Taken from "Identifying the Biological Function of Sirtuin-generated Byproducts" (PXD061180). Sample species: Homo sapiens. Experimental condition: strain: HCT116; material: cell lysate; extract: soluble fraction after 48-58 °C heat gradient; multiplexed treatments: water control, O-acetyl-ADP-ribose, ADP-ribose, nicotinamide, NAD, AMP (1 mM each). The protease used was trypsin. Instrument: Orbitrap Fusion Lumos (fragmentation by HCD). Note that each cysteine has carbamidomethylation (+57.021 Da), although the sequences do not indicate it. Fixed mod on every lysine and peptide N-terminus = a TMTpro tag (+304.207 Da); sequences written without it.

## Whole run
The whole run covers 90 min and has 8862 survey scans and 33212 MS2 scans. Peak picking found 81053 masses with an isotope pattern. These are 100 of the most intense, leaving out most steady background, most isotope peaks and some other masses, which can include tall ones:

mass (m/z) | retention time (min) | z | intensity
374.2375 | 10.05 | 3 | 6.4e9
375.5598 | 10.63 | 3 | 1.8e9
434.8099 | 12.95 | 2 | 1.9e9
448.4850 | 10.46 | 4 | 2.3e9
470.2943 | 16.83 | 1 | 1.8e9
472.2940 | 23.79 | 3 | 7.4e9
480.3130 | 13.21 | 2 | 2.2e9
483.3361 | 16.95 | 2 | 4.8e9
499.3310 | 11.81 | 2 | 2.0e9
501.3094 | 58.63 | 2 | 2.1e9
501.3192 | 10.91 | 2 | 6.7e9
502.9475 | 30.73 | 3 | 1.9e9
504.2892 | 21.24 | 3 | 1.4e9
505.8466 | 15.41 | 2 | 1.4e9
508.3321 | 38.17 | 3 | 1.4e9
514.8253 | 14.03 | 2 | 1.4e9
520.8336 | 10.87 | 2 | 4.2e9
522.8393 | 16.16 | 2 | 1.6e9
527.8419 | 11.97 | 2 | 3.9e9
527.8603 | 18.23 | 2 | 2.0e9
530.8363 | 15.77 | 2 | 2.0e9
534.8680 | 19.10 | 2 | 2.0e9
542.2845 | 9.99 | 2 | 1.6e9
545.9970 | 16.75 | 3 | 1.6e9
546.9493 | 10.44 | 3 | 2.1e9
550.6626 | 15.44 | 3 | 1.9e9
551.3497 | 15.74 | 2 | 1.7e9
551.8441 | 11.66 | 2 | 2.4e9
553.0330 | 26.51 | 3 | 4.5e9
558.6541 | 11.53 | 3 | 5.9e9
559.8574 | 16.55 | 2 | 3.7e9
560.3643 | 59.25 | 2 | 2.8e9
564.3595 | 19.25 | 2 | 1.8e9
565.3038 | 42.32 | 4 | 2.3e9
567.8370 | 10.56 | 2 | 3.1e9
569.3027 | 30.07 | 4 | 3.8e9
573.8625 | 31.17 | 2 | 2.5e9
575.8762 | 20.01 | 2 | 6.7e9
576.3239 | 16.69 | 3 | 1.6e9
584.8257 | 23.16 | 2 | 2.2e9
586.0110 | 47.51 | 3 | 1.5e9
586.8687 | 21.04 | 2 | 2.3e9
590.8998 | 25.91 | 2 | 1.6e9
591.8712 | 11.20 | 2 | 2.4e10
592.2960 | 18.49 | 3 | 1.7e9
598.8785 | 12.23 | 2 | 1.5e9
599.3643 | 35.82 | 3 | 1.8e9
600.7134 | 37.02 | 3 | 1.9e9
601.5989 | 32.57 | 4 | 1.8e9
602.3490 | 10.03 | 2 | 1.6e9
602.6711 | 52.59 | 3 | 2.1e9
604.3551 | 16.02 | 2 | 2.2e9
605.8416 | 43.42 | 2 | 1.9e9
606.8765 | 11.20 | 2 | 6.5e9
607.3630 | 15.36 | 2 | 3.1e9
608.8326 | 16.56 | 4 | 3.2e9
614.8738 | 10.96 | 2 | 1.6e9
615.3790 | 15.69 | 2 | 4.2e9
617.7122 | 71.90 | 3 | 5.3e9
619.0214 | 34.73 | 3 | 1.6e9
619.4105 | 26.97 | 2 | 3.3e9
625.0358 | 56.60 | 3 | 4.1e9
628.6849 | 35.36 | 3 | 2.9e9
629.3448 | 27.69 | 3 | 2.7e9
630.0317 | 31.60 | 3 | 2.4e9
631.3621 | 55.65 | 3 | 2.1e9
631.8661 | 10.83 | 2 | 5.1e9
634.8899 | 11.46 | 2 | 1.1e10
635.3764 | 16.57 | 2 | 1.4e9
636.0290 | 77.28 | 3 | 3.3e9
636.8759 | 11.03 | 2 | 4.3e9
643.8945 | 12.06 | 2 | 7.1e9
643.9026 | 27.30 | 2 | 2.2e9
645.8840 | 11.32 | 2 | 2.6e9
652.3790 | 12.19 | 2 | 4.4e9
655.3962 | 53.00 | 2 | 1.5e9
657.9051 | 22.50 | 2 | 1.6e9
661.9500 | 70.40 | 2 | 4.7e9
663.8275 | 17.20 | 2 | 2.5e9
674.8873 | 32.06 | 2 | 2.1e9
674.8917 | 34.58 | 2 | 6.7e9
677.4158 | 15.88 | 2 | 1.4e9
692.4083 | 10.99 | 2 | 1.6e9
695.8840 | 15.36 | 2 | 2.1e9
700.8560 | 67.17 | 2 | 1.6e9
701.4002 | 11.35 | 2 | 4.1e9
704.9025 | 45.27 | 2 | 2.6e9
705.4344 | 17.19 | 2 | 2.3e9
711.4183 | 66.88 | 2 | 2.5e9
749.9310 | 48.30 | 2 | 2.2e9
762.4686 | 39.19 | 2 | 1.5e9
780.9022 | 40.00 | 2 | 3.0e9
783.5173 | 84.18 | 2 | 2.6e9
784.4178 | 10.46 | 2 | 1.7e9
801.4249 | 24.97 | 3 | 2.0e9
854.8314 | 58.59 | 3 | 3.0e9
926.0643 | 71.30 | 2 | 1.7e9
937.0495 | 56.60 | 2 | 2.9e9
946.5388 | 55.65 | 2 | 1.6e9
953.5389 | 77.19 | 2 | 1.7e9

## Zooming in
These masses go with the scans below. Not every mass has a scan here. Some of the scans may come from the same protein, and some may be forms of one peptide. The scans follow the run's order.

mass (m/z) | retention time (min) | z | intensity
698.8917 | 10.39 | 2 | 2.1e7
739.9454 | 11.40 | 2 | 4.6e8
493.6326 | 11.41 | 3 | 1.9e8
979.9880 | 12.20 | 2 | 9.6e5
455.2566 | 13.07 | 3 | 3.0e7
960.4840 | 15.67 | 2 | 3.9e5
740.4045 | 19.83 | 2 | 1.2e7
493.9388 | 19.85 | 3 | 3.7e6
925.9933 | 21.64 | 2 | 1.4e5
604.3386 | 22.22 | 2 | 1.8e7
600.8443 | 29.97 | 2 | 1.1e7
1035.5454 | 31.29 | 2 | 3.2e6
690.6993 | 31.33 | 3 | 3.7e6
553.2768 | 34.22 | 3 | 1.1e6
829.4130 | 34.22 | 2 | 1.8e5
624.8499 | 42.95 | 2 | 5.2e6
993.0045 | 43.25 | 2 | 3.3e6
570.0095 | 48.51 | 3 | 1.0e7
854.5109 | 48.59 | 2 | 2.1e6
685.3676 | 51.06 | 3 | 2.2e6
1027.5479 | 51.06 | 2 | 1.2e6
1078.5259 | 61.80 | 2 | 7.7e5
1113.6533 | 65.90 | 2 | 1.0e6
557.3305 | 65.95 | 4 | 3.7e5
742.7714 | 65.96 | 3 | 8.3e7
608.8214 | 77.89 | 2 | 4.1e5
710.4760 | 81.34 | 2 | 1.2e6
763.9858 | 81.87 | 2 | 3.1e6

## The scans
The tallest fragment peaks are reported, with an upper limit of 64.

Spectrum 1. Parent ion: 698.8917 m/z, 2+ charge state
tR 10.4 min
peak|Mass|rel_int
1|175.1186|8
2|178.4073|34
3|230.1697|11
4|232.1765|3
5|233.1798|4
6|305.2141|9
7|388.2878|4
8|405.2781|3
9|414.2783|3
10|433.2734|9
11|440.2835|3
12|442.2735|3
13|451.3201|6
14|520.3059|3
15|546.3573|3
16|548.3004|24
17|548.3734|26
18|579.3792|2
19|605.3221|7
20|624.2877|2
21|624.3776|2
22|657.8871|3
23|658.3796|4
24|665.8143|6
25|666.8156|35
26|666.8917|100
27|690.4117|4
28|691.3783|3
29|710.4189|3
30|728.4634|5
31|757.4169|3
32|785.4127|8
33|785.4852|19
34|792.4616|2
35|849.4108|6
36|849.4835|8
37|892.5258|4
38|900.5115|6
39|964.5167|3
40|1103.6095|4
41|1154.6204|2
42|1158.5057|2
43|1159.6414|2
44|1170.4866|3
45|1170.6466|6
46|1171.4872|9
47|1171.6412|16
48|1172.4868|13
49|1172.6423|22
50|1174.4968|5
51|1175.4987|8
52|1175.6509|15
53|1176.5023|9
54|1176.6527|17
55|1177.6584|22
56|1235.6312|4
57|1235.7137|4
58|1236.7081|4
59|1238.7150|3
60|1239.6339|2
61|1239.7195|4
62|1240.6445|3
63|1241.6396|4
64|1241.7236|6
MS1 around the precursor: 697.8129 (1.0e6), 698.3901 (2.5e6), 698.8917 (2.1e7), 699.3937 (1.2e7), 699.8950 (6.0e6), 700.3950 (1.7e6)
Peptide: QDGPM[+15.9949]PK, 0.95
Peaks accounted for:
305.21: tag ion
405.28: a1
433.27: b1
451.32: y1
520.31: a2
548.30: b2
548.37: y2
605.32: b3
666.89: precursor-CH4SO++
728.46: y4-CH4SO
785.41: b5-CH4SO
785.49: y5-CH4SO
792.46: y4
849.41: b5
849.48: y5
900.51: y6-CH4SO
964.52: y6

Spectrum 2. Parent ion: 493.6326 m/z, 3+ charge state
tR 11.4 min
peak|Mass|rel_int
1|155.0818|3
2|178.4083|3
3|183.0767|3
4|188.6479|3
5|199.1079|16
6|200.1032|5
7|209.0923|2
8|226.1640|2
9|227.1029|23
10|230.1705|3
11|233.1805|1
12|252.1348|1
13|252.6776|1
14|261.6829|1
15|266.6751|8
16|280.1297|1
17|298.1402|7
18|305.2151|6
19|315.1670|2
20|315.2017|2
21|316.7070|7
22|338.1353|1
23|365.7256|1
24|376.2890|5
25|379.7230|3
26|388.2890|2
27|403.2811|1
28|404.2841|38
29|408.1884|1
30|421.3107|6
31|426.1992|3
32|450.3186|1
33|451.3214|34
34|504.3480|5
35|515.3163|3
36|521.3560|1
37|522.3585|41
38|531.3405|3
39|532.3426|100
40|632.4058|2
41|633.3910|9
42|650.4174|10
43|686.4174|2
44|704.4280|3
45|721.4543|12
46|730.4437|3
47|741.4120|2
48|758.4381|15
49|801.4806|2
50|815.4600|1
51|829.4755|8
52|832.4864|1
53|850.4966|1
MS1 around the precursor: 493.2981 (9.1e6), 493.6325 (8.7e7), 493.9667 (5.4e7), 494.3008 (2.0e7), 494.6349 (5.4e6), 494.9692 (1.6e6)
Peptide: VQPEAQAK, 0.99
Peaks accounted for:
199.11: internal PE-CO
200.10: internal AQ
209.09: internal PE-H2O
226.16: y1++
227.10: internal PE
261.68: y2++
280.13: internal PEA-H2O
298.14: internal PEA
305.22: tag ion
376.29: a1
404.28: b1
426.20: internal QPEA
451.32: y1
504.35: a2
515.32: b2-NH3
522.36: y2
532.34: b2
632.41: y3-H2O
633.39: y3-NH3
650.42: y3
704.43: y4-NH3
721.45: y4
730.44: a4
741.41: b4-NH3
758.44: b4
801.48: a5
829.48: b5
832.49: y5-H2O
850.50: y5

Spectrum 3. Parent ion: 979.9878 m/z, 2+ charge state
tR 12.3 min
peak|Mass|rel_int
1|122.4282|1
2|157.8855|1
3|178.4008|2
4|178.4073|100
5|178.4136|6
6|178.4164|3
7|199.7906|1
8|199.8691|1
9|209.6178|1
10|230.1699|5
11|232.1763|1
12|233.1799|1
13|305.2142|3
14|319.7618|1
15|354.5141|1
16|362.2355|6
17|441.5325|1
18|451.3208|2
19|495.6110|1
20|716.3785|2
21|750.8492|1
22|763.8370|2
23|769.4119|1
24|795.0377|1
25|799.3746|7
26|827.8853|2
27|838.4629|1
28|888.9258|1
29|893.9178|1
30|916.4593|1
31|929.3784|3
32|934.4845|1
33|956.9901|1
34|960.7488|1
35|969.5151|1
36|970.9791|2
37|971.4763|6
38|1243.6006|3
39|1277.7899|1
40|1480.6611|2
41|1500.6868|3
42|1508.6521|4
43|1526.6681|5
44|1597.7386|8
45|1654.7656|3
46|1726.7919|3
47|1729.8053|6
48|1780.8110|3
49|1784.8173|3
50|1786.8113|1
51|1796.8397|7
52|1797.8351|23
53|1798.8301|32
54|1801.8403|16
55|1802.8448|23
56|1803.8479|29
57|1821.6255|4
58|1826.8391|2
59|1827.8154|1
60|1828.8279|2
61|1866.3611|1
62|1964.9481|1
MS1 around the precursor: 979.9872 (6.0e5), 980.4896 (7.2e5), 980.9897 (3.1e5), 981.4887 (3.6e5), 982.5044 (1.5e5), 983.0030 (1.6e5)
Peptide: GPPCGPVNCNEK with a sodium ion in place of a proton (+21.982 Da); the site is not settled, 0.40
Peaks accounted for:
305.21: tag ion
362.24: b1
451.32: y1
716.38: b4
750.85: y10++
799.37: y11++
969.52: b7
970.98: precursor-H2O++
971.48: precursor-NH3++
1243.60: b9
1480.66: a11
1500.69: y10
1508.65: b11
1597.74: y11

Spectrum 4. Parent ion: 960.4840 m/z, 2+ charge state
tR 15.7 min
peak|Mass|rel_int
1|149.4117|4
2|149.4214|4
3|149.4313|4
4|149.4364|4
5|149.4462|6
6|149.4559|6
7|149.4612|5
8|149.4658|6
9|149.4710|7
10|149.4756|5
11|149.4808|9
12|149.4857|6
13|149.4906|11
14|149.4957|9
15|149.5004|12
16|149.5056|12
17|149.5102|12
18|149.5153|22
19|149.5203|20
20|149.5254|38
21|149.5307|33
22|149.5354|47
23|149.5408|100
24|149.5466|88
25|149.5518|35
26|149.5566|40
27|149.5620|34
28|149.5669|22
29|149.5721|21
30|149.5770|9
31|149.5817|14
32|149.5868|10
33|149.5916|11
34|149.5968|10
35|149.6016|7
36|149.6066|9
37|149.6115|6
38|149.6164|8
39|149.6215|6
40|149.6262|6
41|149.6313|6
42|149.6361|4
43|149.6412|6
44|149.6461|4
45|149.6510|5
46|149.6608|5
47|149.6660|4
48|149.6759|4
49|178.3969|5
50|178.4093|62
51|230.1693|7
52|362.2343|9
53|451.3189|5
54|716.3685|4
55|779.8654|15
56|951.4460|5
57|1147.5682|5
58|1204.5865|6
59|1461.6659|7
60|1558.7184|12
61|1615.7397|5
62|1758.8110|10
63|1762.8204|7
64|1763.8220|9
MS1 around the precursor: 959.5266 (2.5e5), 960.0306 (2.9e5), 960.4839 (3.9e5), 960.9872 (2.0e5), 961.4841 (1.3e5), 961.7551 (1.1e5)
Peptide: GPPCGPVNCN[-17.0265]EK, 0.20; GPPCGPVN[-17.0265]CNEK, 0.20
Same sequence; the site is what is uncertain.
Peaks accounted for (first sequence):
362.23: b1
451.32: y1
716.37: b4
779.87: y11++
951.45: y5
1147.57: y7
1204.59: y8
1461.67: y10
1558.72: y11

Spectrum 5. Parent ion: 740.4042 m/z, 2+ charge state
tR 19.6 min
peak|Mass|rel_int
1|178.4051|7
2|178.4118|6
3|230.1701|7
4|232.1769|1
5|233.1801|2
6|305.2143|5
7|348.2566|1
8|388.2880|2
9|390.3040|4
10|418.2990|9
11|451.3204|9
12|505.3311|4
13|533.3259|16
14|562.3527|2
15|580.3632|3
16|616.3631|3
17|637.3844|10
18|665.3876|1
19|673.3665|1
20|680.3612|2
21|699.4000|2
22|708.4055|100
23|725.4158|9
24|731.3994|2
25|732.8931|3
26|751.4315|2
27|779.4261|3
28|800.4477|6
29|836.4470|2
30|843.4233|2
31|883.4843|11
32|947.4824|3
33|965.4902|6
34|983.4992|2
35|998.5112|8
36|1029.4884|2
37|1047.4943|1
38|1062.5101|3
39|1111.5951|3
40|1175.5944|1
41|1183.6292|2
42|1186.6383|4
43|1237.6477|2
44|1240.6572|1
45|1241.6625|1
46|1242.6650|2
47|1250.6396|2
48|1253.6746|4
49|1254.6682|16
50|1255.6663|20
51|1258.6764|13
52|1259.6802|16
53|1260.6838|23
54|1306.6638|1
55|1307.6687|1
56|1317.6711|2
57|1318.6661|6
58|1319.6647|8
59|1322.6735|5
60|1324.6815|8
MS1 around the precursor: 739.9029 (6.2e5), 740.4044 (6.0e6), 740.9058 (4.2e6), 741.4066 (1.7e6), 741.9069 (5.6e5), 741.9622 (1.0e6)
Peptide: LDM[+15.9949]YGEK, 0.99
Peaks accounted for:
305.21: tag ion
390.30: a1
418.30: b1
451.32: y1
505.33: a2
533.33: b2
562.35: y2-H2O
580.36: y2
616.36: b3-CH4SO
637.38: y3
680.36: b3
708.41: precursor-CH4SO++
731.40: precursor-H2O++
779.43: b4-CH4SO
800.45: y4
836.45: b5-CH4SO
843.42: b4
883.48: y5-CH4SO
947.48: y5
965.49: b6-CH4SO
998.51: y6-CH4SO
1029.49: b6
1062.51: y6

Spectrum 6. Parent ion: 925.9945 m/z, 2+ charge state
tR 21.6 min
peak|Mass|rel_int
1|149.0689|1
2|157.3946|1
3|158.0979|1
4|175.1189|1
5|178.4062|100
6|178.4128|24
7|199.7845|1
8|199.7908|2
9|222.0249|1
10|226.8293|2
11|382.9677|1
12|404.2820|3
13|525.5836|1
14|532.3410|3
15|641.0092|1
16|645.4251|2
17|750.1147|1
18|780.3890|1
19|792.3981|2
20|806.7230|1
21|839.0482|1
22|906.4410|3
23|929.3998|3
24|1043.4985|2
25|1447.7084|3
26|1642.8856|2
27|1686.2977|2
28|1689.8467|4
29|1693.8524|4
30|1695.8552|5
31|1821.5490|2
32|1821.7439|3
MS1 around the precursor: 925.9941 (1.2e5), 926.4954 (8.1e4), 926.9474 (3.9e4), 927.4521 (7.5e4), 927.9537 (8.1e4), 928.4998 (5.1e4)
Peptide: VQIYHNPTANSFR, 0.90
Peaks accounted for:
175.12: y1
404.28: b1
532.34: b2
645.43: b3
792.40: y7
906.44: y8
1043.50: y9
1447.71: y12

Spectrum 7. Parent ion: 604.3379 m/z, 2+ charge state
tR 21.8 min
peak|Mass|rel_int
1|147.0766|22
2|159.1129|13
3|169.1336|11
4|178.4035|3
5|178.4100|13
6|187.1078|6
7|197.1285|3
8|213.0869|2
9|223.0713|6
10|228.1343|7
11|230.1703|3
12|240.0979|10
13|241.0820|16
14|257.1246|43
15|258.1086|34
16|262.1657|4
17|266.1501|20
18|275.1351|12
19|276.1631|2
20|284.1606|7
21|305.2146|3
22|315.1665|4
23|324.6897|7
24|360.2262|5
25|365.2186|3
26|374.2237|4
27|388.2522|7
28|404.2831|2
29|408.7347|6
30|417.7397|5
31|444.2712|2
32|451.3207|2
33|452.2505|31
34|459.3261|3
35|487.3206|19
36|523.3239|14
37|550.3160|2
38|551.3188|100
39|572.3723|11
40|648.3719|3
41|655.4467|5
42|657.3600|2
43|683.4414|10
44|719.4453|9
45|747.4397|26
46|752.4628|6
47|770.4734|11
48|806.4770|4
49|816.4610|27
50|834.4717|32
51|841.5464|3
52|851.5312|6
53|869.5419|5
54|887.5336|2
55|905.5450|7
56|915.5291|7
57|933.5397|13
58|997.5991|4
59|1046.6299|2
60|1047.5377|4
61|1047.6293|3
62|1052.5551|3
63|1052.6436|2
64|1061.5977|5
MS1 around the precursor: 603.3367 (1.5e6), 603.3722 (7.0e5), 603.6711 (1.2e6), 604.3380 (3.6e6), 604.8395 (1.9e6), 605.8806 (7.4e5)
Peptide: M[+15.9949]VPVSVQQ, 0.99
Peaks accounted for:
147.08: y1
159.11: internal VS-CO
169.13: internal VP-CO
187.11: internal VS
197.13: internal VP
228.13: internal VQ
257.12: y2-H2O
258.11: y2-NH3
266.15: internal PVS-H2O
275.14: y2
284.16: internal PVS
305.21: tag ion
315.17: internal SVQ
452.25: b1
487.32: b2-CH4SO
523.32: a2
551.32: b2
648.37: b3
657.36: y6
683.44: b4-CH4SO
719.45: a4
747.44: b4
770.47: b5-CH4SO
806.48: a5
816.46: b5-H2O
834.47: b5
869.54: b6-CH4SO
905.55: a6
915.53: b6-H2O
933.54: b6
997.60: b7-CH4SO
1061.60: b7

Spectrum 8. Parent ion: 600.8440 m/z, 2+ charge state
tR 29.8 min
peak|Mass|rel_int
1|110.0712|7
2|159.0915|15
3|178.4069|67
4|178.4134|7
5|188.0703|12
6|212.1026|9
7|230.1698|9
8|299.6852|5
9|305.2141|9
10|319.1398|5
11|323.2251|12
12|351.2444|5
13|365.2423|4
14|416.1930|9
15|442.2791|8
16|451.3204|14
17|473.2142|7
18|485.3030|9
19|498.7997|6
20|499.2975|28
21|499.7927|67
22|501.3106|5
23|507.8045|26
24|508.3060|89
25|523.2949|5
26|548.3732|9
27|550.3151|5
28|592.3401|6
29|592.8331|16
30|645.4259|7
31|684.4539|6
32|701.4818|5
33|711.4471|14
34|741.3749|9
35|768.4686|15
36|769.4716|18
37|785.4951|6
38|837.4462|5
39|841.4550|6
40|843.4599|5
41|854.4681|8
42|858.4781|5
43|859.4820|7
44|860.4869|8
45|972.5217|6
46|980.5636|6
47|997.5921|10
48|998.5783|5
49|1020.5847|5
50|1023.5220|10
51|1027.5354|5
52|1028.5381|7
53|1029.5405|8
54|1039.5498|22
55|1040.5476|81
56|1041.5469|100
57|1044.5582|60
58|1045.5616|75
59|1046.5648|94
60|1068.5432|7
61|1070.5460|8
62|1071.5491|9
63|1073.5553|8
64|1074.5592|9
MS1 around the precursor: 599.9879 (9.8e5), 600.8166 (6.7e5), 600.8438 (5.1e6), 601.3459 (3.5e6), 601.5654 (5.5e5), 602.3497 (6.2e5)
Peptide: RGPLGPNW, 0.75
Peaks accounted for:
159.09: immonium W
305.21: tag ion
319.14: y2
416.19: y3
473.21: y4
498.80: b7++
501.31: b2-NH3
711.45: b4-NH3
768.47: b5-NH3
785.50: b5

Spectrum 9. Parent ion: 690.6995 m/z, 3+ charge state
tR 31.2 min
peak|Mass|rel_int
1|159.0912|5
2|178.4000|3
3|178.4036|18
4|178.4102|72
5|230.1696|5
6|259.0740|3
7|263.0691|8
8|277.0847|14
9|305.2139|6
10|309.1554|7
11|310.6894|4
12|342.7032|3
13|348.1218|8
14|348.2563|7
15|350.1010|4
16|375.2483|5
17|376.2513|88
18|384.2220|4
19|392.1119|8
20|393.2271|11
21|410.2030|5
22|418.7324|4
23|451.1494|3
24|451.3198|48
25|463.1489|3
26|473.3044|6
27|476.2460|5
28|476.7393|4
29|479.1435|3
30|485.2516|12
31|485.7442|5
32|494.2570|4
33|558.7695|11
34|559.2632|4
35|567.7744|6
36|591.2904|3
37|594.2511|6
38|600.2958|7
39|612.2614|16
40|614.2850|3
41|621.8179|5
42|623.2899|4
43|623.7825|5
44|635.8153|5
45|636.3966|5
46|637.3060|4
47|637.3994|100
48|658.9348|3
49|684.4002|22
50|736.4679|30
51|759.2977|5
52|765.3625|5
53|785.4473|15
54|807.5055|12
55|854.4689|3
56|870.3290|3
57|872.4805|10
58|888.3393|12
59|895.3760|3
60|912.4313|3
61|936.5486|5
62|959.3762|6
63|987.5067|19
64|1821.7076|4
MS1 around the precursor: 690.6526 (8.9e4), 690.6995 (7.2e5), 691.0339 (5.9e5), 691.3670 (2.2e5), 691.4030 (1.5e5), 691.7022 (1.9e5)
Peptide: APPNTSDM[+15.9949]EAVWK, 0.99
Peaks accounted for:
159.09: immonium W
259.07: internal M[+15.9949]E-H2O
263.07: internal DM[+15.9949]
277.08: internal M[+15.9949]E
305.21: tag ion
309.16: internal PPN
310.69: y2-NH3++
348.12: internal M[+15.9949]EA
348.26: a1
350.10: internal SDM[+15.9949]
376.25: b1
392.11: internal DM[+15.9949]E
410.20: internal PPNT
451.15: internal TSDM[+15.9949]
451.32: y1
463.15: internal DM[+15.9949]EA
473.30: b2
479.14: internal SDM[+15.9949]E
591.29: y7-NH3++
612.26: internal PPNTSD
637.40: y2
684.40: b4
736.47: y3
785.45: b5
807.51: y4
854.47: b6-H2O
872.48: b6
936.55: y5
987.51: b7

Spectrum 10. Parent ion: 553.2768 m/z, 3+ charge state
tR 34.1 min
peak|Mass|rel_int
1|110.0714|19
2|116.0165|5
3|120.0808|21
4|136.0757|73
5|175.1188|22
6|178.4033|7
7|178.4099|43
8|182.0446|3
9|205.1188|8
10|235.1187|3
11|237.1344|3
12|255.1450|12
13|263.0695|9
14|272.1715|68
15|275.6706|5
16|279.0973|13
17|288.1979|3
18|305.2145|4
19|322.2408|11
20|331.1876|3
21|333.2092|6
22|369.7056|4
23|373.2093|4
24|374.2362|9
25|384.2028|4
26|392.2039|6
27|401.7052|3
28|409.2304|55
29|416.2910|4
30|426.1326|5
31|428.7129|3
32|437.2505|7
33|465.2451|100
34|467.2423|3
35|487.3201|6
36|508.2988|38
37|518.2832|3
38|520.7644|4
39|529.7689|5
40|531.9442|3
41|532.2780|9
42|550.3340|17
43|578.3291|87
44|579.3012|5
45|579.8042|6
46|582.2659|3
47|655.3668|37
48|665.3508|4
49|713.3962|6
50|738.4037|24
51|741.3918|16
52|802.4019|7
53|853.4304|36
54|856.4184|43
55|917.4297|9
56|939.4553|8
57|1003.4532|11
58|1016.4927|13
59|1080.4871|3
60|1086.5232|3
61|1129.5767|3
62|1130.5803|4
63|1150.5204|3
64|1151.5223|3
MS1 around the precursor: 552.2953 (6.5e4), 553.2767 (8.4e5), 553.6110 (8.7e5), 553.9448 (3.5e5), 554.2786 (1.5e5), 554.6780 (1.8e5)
Peptide: CIYDM[+15.9949]FVHPR, 0.99
Peaks accounted for:
110.07: immonium H
120.08: immonium F
136.08: immonium Y
175.12: y1
205.12: y3++
235.12: internal HP
237.13: internal VH
255.15: y2-NH3
263.07: internal DM[+15.9949]
272.17: y2
279.10: internal YD
305.21: tag ion
369.71: y6-CH4SO++
384.20: internal FVH
392.20: y3-NH3
401.71: y6++
409.23: y3
426.13: internal YDM[+15.9949]
437.25: a1
465.25: b1
508.30: y4
531.94: precursor-CH4SO+++
550.33: a2
578.33: b2
655.37: y5
713.40: a3
738.40: y6-CH4SO
741.39: b3
802.40: y6
853.43: y7-CH4SO
856.42: b4
917.43: y7
939.46: b5-CH4SO
1003.45: b5
1016.49: y8-CH4SO
1080.49: y8
1086.52: b6-CH4SO
1129.58: y9-CH4SO
1150.52: b6
1151.52: b6 isotope

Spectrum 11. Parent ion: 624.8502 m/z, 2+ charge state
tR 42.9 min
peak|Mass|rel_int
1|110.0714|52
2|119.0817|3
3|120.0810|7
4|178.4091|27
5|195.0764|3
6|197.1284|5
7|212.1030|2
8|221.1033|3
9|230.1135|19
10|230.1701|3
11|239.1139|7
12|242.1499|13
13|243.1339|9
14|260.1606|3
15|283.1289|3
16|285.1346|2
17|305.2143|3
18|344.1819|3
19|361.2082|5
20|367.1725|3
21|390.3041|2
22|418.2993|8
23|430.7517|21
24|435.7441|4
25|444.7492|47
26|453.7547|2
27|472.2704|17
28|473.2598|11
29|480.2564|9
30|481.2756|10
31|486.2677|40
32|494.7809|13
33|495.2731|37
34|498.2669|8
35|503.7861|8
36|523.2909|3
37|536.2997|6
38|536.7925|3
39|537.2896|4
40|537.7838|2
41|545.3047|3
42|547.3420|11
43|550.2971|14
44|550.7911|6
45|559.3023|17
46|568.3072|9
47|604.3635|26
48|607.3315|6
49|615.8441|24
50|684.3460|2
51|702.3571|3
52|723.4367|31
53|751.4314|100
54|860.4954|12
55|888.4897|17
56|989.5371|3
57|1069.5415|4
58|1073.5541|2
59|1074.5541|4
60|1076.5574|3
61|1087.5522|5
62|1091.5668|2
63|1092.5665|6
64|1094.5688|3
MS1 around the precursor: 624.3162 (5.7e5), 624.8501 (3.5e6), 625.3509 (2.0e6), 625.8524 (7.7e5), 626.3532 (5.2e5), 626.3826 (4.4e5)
Peptide: LEGFHTQI, 0.99
Peaks accounted for:
110.07: immonium H
120.08: immonium F
212.10: internal TQ-H2O
221.10: internal HT-H2O
230.11: internal TQ
239.11: internal HT
242.15: y2-H2O
243.13: y2-NH3
260.16: y2
285.13: internal FH
305.21: tag ion
344.18: y3-NH3
361.21: y3
367.17: internal HTQ
390.30: a1
418.30: b1
435.74: b5-H2O++
444.75: b5++
480.26: y4-H2O
486.27: b6-H2O++
495.27: b6++
498.27: y4
547.34: b2
550.30: b7-H2O++
550.79: b7-NH3++
559.30: b7++
604.36: b3
615.84: precursor-H2O++
684.35: y6-H2O
702.36: y6
723.44: a4
751.43: b4
860.50: a5
888.49: b5
989.54: b6

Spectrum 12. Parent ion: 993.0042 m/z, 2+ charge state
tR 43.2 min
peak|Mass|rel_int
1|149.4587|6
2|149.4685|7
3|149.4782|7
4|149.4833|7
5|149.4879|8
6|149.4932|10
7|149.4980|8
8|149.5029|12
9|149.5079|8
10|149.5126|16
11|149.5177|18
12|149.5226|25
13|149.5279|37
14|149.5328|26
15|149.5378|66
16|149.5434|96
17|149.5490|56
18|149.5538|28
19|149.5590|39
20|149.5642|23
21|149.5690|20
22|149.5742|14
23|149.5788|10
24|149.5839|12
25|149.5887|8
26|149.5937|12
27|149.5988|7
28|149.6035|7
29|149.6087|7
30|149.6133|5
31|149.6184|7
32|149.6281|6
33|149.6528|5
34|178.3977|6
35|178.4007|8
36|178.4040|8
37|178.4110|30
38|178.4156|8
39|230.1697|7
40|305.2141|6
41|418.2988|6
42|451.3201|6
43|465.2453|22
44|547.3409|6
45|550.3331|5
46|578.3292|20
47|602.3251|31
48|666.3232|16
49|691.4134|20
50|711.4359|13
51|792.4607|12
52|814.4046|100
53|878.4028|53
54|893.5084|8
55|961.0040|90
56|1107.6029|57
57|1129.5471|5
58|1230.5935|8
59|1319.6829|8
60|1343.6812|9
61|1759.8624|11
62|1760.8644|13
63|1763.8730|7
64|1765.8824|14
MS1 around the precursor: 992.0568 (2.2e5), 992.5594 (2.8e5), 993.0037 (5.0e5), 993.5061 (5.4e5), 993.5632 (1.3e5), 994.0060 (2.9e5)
Peptide: CILTTVDPDTGVM[+15.9949]SR, 0.99
Peaks accounted for:
305.21: tag ion
465.25: b1
550.33: a2
578.33: b2
602.33: y6-CH4SO
666.32: y6
691.41: b3
792.46: b4
814.40: y8-CH4SO
878.40: y8
893.51: b5
961.00: precursor-CH4SO++
1107.60: b7
1129.55: y11-CH4SO
1230.59: y12-CH4SO
1319.68: b9
1343.68: y13-CH4SO

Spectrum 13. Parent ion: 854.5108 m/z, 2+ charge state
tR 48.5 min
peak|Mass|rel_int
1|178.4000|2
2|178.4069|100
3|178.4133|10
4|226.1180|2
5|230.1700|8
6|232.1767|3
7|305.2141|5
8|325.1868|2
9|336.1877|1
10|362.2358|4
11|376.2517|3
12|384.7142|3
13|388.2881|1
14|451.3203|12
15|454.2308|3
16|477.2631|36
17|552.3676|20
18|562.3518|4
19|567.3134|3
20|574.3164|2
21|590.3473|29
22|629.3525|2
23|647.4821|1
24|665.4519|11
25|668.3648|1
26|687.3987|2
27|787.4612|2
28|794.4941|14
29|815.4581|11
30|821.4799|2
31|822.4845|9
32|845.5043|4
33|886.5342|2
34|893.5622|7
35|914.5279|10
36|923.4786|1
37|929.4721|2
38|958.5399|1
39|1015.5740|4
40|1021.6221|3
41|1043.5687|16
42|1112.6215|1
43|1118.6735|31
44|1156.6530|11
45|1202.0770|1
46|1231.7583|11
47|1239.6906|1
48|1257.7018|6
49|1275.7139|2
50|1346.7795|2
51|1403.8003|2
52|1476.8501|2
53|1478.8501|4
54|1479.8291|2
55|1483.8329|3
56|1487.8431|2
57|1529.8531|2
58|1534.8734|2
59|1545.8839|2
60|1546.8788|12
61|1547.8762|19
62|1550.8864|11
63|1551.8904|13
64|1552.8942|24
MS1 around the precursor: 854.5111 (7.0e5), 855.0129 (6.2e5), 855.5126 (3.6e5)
Peptide: GDLPQVEITK, 0.99
Peaks accounted for:
226.12: internal PQ
305.21: tag ion
325.19: internal PQV
362.24: b1
451.32: y1
454.23: internal DLPQ
477.26: b2
552.37: y2
562.35: a3
567.31: internal PQVEI
590.35: b3
665.45: y3
668.36: internal PQVEIT
687.40: b4
787.46: a5
794.49: y4
815.46: b5
845.50: precursor-H2O++
886.53: a6
893.56: y5
914.53: b6
1015.57: a7
1021.62: y6
1043.57: b7
1118.67: y7
1156.65: b8
1231.76: y8
1239.69: b9-H2O
1257.70: b9
1346.78: y9

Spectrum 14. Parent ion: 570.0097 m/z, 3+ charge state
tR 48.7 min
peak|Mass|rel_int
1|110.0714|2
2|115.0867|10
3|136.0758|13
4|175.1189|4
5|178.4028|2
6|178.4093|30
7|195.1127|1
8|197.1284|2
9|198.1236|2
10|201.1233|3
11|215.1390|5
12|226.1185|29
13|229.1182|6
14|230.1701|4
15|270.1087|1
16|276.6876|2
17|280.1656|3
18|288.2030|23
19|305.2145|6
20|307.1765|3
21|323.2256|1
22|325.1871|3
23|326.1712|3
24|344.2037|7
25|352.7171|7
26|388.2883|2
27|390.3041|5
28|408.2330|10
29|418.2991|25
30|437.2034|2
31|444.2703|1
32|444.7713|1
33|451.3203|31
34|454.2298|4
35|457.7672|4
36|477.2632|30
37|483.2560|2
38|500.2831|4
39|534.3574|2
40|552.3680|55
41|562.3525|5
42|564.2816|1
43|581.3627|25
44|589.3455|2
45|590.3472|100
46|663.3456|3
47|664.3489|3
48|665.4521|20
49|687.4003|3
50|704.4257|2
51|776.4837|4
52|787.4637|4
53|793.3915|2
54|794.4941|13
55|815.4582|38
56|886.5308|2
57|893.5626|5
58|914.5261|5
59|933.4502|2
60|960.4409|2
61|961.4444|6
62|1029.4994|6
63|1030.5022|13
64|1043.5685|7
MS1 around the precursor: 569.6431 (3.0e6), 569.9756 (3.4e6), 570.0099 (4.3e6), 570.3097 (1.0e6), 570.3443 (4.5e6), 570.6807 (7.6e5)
Same neutral mass as scan 13, at another charge and at about the same time. Recurring here: scan 13's b5, b6, b7, y1, y2, y3, y4 and y5.
Peptide: GDLPQVEITK, 0.99
Peaks accounted for:
197.13: internal IT-H2O
198.12: internal PQ-CO
201.12: internal DL-CO
215.14: internal IT
226.12: internal PQ
229.12: internal DL
276.69: y2++
305.21: tag ion
325.19: internal PQV
326.17: internal DLP
451.32: y1
454.23: internal DLPQ
477.26: b2
534.36: y2-H2O
552.37: y2
562.35: a3
590.35: b3
665.45: y3
687.40: b4
776.48: y4-H2O
787.46: a5
794.49: y4
815.46: b5
886.53: a6
893.56: y5
914.53: b6
1043.57: b7

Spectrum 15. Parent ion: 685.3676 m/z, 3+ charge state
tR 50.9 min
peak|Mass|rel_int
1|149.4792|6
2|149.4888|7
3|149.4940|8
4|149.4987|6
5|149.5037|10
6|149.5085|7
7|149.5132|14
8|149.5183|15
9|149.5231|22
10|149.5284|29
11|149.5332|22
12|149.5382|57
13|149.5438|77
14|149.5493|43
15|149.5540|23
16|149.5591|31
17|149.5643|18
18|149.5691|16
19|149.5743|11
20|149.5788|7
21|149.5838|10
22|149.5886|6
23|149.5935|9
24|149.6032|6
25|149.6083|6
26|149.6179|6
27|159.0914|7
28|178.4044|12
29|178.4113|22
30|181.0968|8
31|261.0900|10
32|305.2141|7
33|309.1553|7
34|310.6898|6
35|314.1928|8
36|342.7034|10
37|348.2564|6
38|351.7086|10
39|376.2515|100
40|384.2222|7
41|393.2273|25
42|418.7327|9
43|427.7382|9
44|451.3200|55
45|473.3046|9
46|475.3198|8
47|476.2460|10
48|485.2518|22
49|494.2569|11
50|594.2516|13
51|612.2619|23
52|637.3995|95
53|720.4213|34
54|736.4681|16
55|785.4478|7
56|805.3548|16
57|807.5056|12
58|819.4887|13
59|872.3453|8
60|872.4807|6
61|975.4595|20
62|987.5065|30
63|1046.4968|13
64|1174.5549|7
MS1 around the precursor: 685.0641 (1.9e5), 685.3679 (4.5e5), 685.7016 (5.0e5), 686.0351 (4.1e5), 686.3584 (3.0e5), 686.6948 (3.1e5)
Compared with scan 9, the neutral mass is about 16.00 Da lighter. The peaks in common include scan 9's b2, b5, b6, b7, y1, y2, y3 and y4.
Peptide: APPNTSDMEAVWK, 0.99
Peaks accounted for:
159.09: immonium W
305.21: tag ion
309.16: internal PPN
310.69: y2-NH3++
348.26: a1
376.25: b1
451.32: y1
473.30: b2
612.26: internal PPNTSD
637.40: y2
736.47: y3
785.45: b5
807.51: y4
872.48: b6
987.51: b7

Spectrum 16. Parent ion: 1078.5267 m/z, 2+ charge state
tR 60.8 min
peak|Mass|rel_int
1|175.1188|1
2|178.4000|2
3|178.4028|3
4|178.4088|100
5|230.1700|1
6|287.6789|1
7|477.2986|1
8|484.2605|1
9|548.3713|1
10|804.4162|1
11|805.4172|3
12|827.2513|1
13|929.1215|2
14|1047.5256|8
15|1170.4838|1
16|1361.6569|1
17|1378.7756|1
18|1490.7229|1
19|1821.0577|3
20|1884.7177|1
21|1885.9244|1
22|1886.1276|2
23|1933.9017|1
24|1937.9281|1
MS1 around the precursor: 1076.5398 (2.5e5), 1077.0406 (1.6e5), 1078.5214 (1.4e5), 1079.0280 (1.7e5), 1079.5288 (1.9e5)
Peptide: no reliable match

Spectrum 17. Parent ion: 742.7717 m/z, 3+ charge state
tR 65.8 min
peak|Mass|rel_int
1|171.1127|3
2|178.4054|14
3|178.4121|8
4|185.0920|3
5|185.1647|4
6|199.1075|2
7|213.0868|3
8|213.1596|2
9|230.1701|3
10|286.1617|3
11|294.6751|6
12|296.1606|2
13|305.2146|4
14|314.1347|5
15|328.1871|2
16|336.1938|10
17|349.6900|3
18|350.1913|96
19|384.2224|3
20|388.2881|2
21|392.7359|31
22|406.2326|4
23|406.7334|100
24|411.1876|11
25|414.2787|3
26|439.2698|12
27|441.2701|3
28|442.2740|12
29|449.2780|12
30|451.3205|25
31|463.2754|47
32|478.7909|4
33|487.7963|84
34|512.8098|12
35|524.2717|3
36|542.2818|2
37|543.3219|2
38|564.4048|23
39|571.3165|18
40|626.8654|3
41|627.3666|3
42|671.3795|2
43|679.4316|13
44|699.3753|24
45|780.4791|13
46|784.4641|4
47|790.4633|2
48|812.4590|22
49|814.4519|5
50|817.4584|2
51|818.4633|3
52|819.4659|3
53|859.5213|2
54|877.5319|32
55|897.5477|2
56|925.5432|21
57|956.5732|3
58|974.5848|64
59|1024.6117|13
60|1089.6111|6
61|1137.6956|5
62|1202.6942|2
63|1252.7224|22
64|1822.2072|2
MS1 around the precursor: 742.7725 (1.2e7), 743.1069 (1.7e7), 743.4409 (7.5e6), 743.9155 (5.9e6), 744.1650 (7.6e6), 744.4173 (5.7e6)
Peptide: HEQILVLDPPTDLK, 0.99
Peaks accounted for:
171.11: internal PT-CO
185.09: internal DP-CO
185.16: internal LV-CO
199.11: internal PT
213.09: internal DP
213.16: internal LV
286.16: b2++
296.16: internal PPT
305.21: tag ion
314.13: internal PTD
328.19: internal VLD
350.19: b3++
406.73: b4++
411.19: internal DPPT
414.28: a1
439.27: y5++
441.27: internal LVLD
442.27: b1
451.32: y1
463.28: b5++
478.79: y6-H2O++
487.80: y6++
512.81: b6++
524.27: internal PPTDL
543.32: a2
564.40: y2
571.32: b2
626.87: b8++
627.37: b8++ isotope
671.38: a3
679.43: y3
699.38: b3
780.48: y4
784.46: a4
812.46: b4
859.52: y5-H2O
877.53: y5
897.55: a5
925.54: b5
956.57: y6-H2O
974.58: y6
1024.61: b6
1089.61: y7
1137.70: b7
1202.69: y8
1252.72: b8

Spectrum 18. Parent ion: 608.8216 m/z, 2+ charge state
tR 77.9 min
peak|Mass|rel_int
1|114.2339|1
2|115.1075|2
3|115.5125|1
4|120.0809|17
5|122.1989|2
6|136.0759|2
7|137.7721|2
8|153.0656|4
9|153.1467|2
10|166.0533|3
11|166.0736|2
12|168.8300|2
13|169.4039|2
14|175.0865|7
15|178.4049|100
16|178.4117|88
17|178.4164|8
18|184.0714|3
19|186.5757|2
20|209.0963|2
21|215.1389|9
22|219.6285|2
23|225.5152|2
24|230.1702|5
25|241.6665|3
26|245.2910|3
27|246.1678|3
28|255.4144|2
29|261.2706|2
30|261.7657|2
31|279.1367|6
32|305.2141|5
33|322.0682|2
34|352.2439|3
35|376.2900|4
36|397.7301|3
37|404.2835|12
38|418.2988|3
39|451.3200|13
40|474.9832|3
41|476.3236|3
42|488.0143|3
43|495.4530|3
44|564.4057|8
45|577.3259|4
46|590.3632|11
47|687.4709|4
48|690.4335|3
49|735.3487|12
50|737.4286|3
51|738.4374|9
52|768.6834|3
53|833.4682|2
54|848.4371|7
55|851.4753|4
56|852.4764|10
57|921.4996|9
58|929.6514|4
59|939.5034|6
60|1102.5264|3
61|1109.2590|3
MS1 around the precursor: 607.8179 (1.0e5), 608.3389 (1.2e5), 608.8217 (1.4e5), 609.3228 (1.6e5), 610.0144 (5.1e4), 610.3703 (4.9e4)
Peptide: no reliable match

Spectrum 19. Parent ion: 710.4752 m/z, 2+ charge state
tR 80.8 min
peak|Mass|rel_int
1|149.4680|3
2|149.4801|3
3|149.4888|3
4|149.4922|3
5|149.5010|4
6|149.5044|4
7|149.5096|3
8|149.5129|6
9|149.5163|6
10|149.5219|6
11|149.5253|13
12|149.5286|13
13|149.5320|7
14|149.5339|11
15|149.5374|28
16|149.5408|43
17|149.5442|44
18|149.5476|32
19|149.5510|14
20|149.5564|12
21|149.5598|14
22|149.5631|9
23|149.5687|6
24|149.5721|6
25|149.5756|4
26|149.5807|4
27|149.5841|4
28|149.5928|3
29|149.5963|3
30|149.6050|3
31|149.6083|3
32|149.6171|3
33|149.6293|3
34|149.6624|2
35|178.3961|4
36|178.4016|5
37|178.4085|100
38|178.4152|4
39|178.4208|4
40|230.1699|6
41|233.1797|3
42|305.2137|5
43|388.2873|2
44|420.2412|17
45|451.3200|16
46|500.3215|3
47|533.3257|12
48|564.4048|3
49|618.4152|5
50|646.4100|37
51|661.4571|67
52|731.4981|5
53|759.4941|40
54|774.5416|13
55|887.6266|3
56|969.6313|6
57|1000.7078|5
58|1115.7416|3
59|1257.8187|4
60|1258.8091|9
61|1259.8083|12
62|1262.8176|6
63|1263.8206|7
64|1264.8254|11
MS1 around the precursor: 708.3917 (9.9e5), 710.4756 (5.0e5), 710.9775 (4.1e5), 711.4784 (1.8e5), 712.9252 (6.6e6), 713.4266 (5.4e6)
Peptide: DLLLPIK, 0.99
Peaks accounted for:
305.21: tag ion
420.24: b1
451.32: y1
533.33: b2
564.40: y2
618.42: a3
646.41: b3
661.46: y3
731.50: a4
759.49: b4
774.54: y4
887.63: y5
969.63: b6
1000.71: y6

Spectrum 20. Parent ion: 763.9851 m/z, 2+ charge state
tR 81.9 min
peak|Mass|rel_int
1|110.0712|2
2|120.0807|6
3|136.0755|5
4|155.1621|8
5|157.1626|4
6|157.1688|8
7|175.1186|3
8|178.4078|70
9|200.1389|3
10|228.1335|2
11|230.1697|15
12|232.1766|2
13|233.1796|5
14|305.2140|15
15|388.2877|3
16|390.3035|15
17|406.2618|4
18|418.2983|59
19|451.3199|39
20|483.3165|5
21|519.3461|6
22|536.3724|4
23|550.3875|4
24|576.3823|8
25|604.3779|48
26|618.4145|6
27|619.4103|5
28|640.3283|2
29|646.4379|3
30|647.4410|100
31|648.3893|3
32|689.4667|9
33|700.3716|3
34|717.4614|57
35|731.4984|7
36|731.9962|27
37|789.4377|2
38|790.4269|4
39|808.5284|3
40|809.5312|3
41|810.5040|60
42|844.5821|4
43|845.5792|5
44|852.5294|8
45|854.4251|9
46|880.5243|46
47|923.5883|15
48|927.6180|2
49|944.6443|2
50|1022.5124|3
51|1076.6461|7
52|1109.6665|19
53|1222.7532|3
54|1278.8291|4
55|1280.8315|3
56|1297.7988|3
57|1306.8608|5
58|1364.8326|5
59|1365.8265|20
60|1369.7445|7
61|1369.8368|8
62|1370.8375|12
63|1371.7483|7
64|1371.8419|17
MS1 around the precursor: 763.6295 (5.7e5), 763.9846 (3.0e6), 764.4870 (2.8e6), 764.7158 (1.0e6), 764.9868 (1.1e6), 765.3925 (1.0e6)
Peptide: LWIYPVK, 0.99
Peaks accounted for:
136.08: immonium Y
305.21: tag ion
390.30: a1
418.30: b1
451.32: y1
550.39: y2
576.38: a2
604.38: b2
647.44: y3
689.47: a3
717.46: b3
810.50: y4
852.53: a4
880.52: b4
923.59: y5
1076.65: b6
1109.67: y6

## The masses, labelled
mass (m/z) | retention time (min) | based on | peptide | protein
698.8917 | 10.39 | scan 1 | QDGPM[+15.9949]PK | VAPA
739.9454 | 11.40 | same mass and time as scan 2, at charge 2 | VQPEAQAK | PSME1
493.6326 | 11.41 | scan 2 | VQPEAQAK | PSME1
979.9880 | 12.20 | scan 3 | GPPCGPVNCNEK with a sodium ion in place of a proton (+21.982 Da) (unlocalised) (only a guess) | PSME1, if the peptide is right
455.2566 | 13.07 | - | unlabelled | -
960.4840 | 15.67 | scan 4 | GPPCGPVNCN[-17.0265]EK (only a guess) | PSME1, if the peptide is right
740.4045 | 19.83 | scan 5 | LDM[+15.9949]YGEK | AP3M1 (or a close relative)
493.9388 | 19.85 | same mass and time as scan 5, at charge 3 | LDM[+15.9949]YGEK | AP3M1 (or a close relative)
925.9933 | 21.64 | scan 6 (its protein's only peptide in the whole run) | VQIYHNPTANSFR | VASP (rests on one peptide)
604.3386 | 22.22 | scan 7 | M[+15.9949]VPVSVQQ | PDCD6IP
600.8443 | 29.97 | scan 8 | RGPLGPNW (uncertain) | PITPNA (or a close relative), if the peptide is right
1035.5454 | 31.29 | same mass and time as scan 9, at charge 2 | APPNTSDM[+15.9949]EAVWK | VAPA
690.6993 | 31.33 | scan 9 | APPNTSDM[+15.9949]EAVWK | VAPA
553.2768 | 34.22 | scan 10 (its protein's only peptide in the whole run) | CIYDM[+15.9949]FVHPR | SETD7 (rests on one peptide)
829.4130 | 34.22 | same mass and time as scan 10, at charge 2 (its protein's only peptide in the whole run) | CIYDM[+15.9949]FVHPR | SETD7 (rests on one peptide)
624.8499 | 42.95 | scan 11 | LEGFHTQI | PSME1
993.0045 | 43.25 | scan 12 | CILTTVDPDTGVM[+15.9949]SR | MTARC1
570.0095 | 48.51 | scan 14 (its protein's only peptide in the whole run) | GDLPQVEITK | ARHGEF16 (rests on one peptide)
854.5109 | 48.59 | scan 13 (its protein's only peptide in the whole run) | GDLPQVEITK | ARHGEF16 (rests on one peptide)
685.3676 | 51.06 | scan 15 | APPNTSDMEAVWK | VAPA
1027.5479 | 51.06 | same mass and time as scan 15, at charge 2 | APPNTSDMEAVWK | VAPA
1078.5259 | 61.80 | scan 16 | unlabelled | -
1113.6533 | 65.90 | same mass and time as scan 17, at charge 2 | HEQILVLDPPTDLK | VAPA
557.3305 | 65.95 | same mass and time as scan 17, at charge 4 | HEQILVLDPPTDLK | VAPA
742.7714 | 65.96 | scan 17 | HEQILVLDPPTDLK | VAPA
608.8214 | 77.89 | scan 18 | unlabelled | -
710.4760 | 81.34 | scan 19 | DLLLPIK | MTARC1
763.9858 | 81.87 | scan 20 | LWIYPVK | MTARC1 (or a close relative)

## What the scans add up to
- Scans 1, 9, 15 and 17: 3 peptides of Vesicle-associated membrane protein-associated protein A (VAPA, Q9P0L0). These scans cover residues 11-24, 102-114 and 155-161 of its 249 residues.
- Scans 2 and 11: 2 peptides of Proteasome activator complex subunit 1 (PSME1, Q06323). These scans cover residues 6-13 and 167-174 of its 249 residues. Scans 3 and 4 may belong here too.
- Scans 12, 19 and 20: 3 peptides of Mitochondrial amidoxime-reducing component 1 (MTARC1, Q5VT66). These scans cover residues 61-67, 133-139 and 273-287 of its 337 residues. 1 of the peptides could also come from a close relative.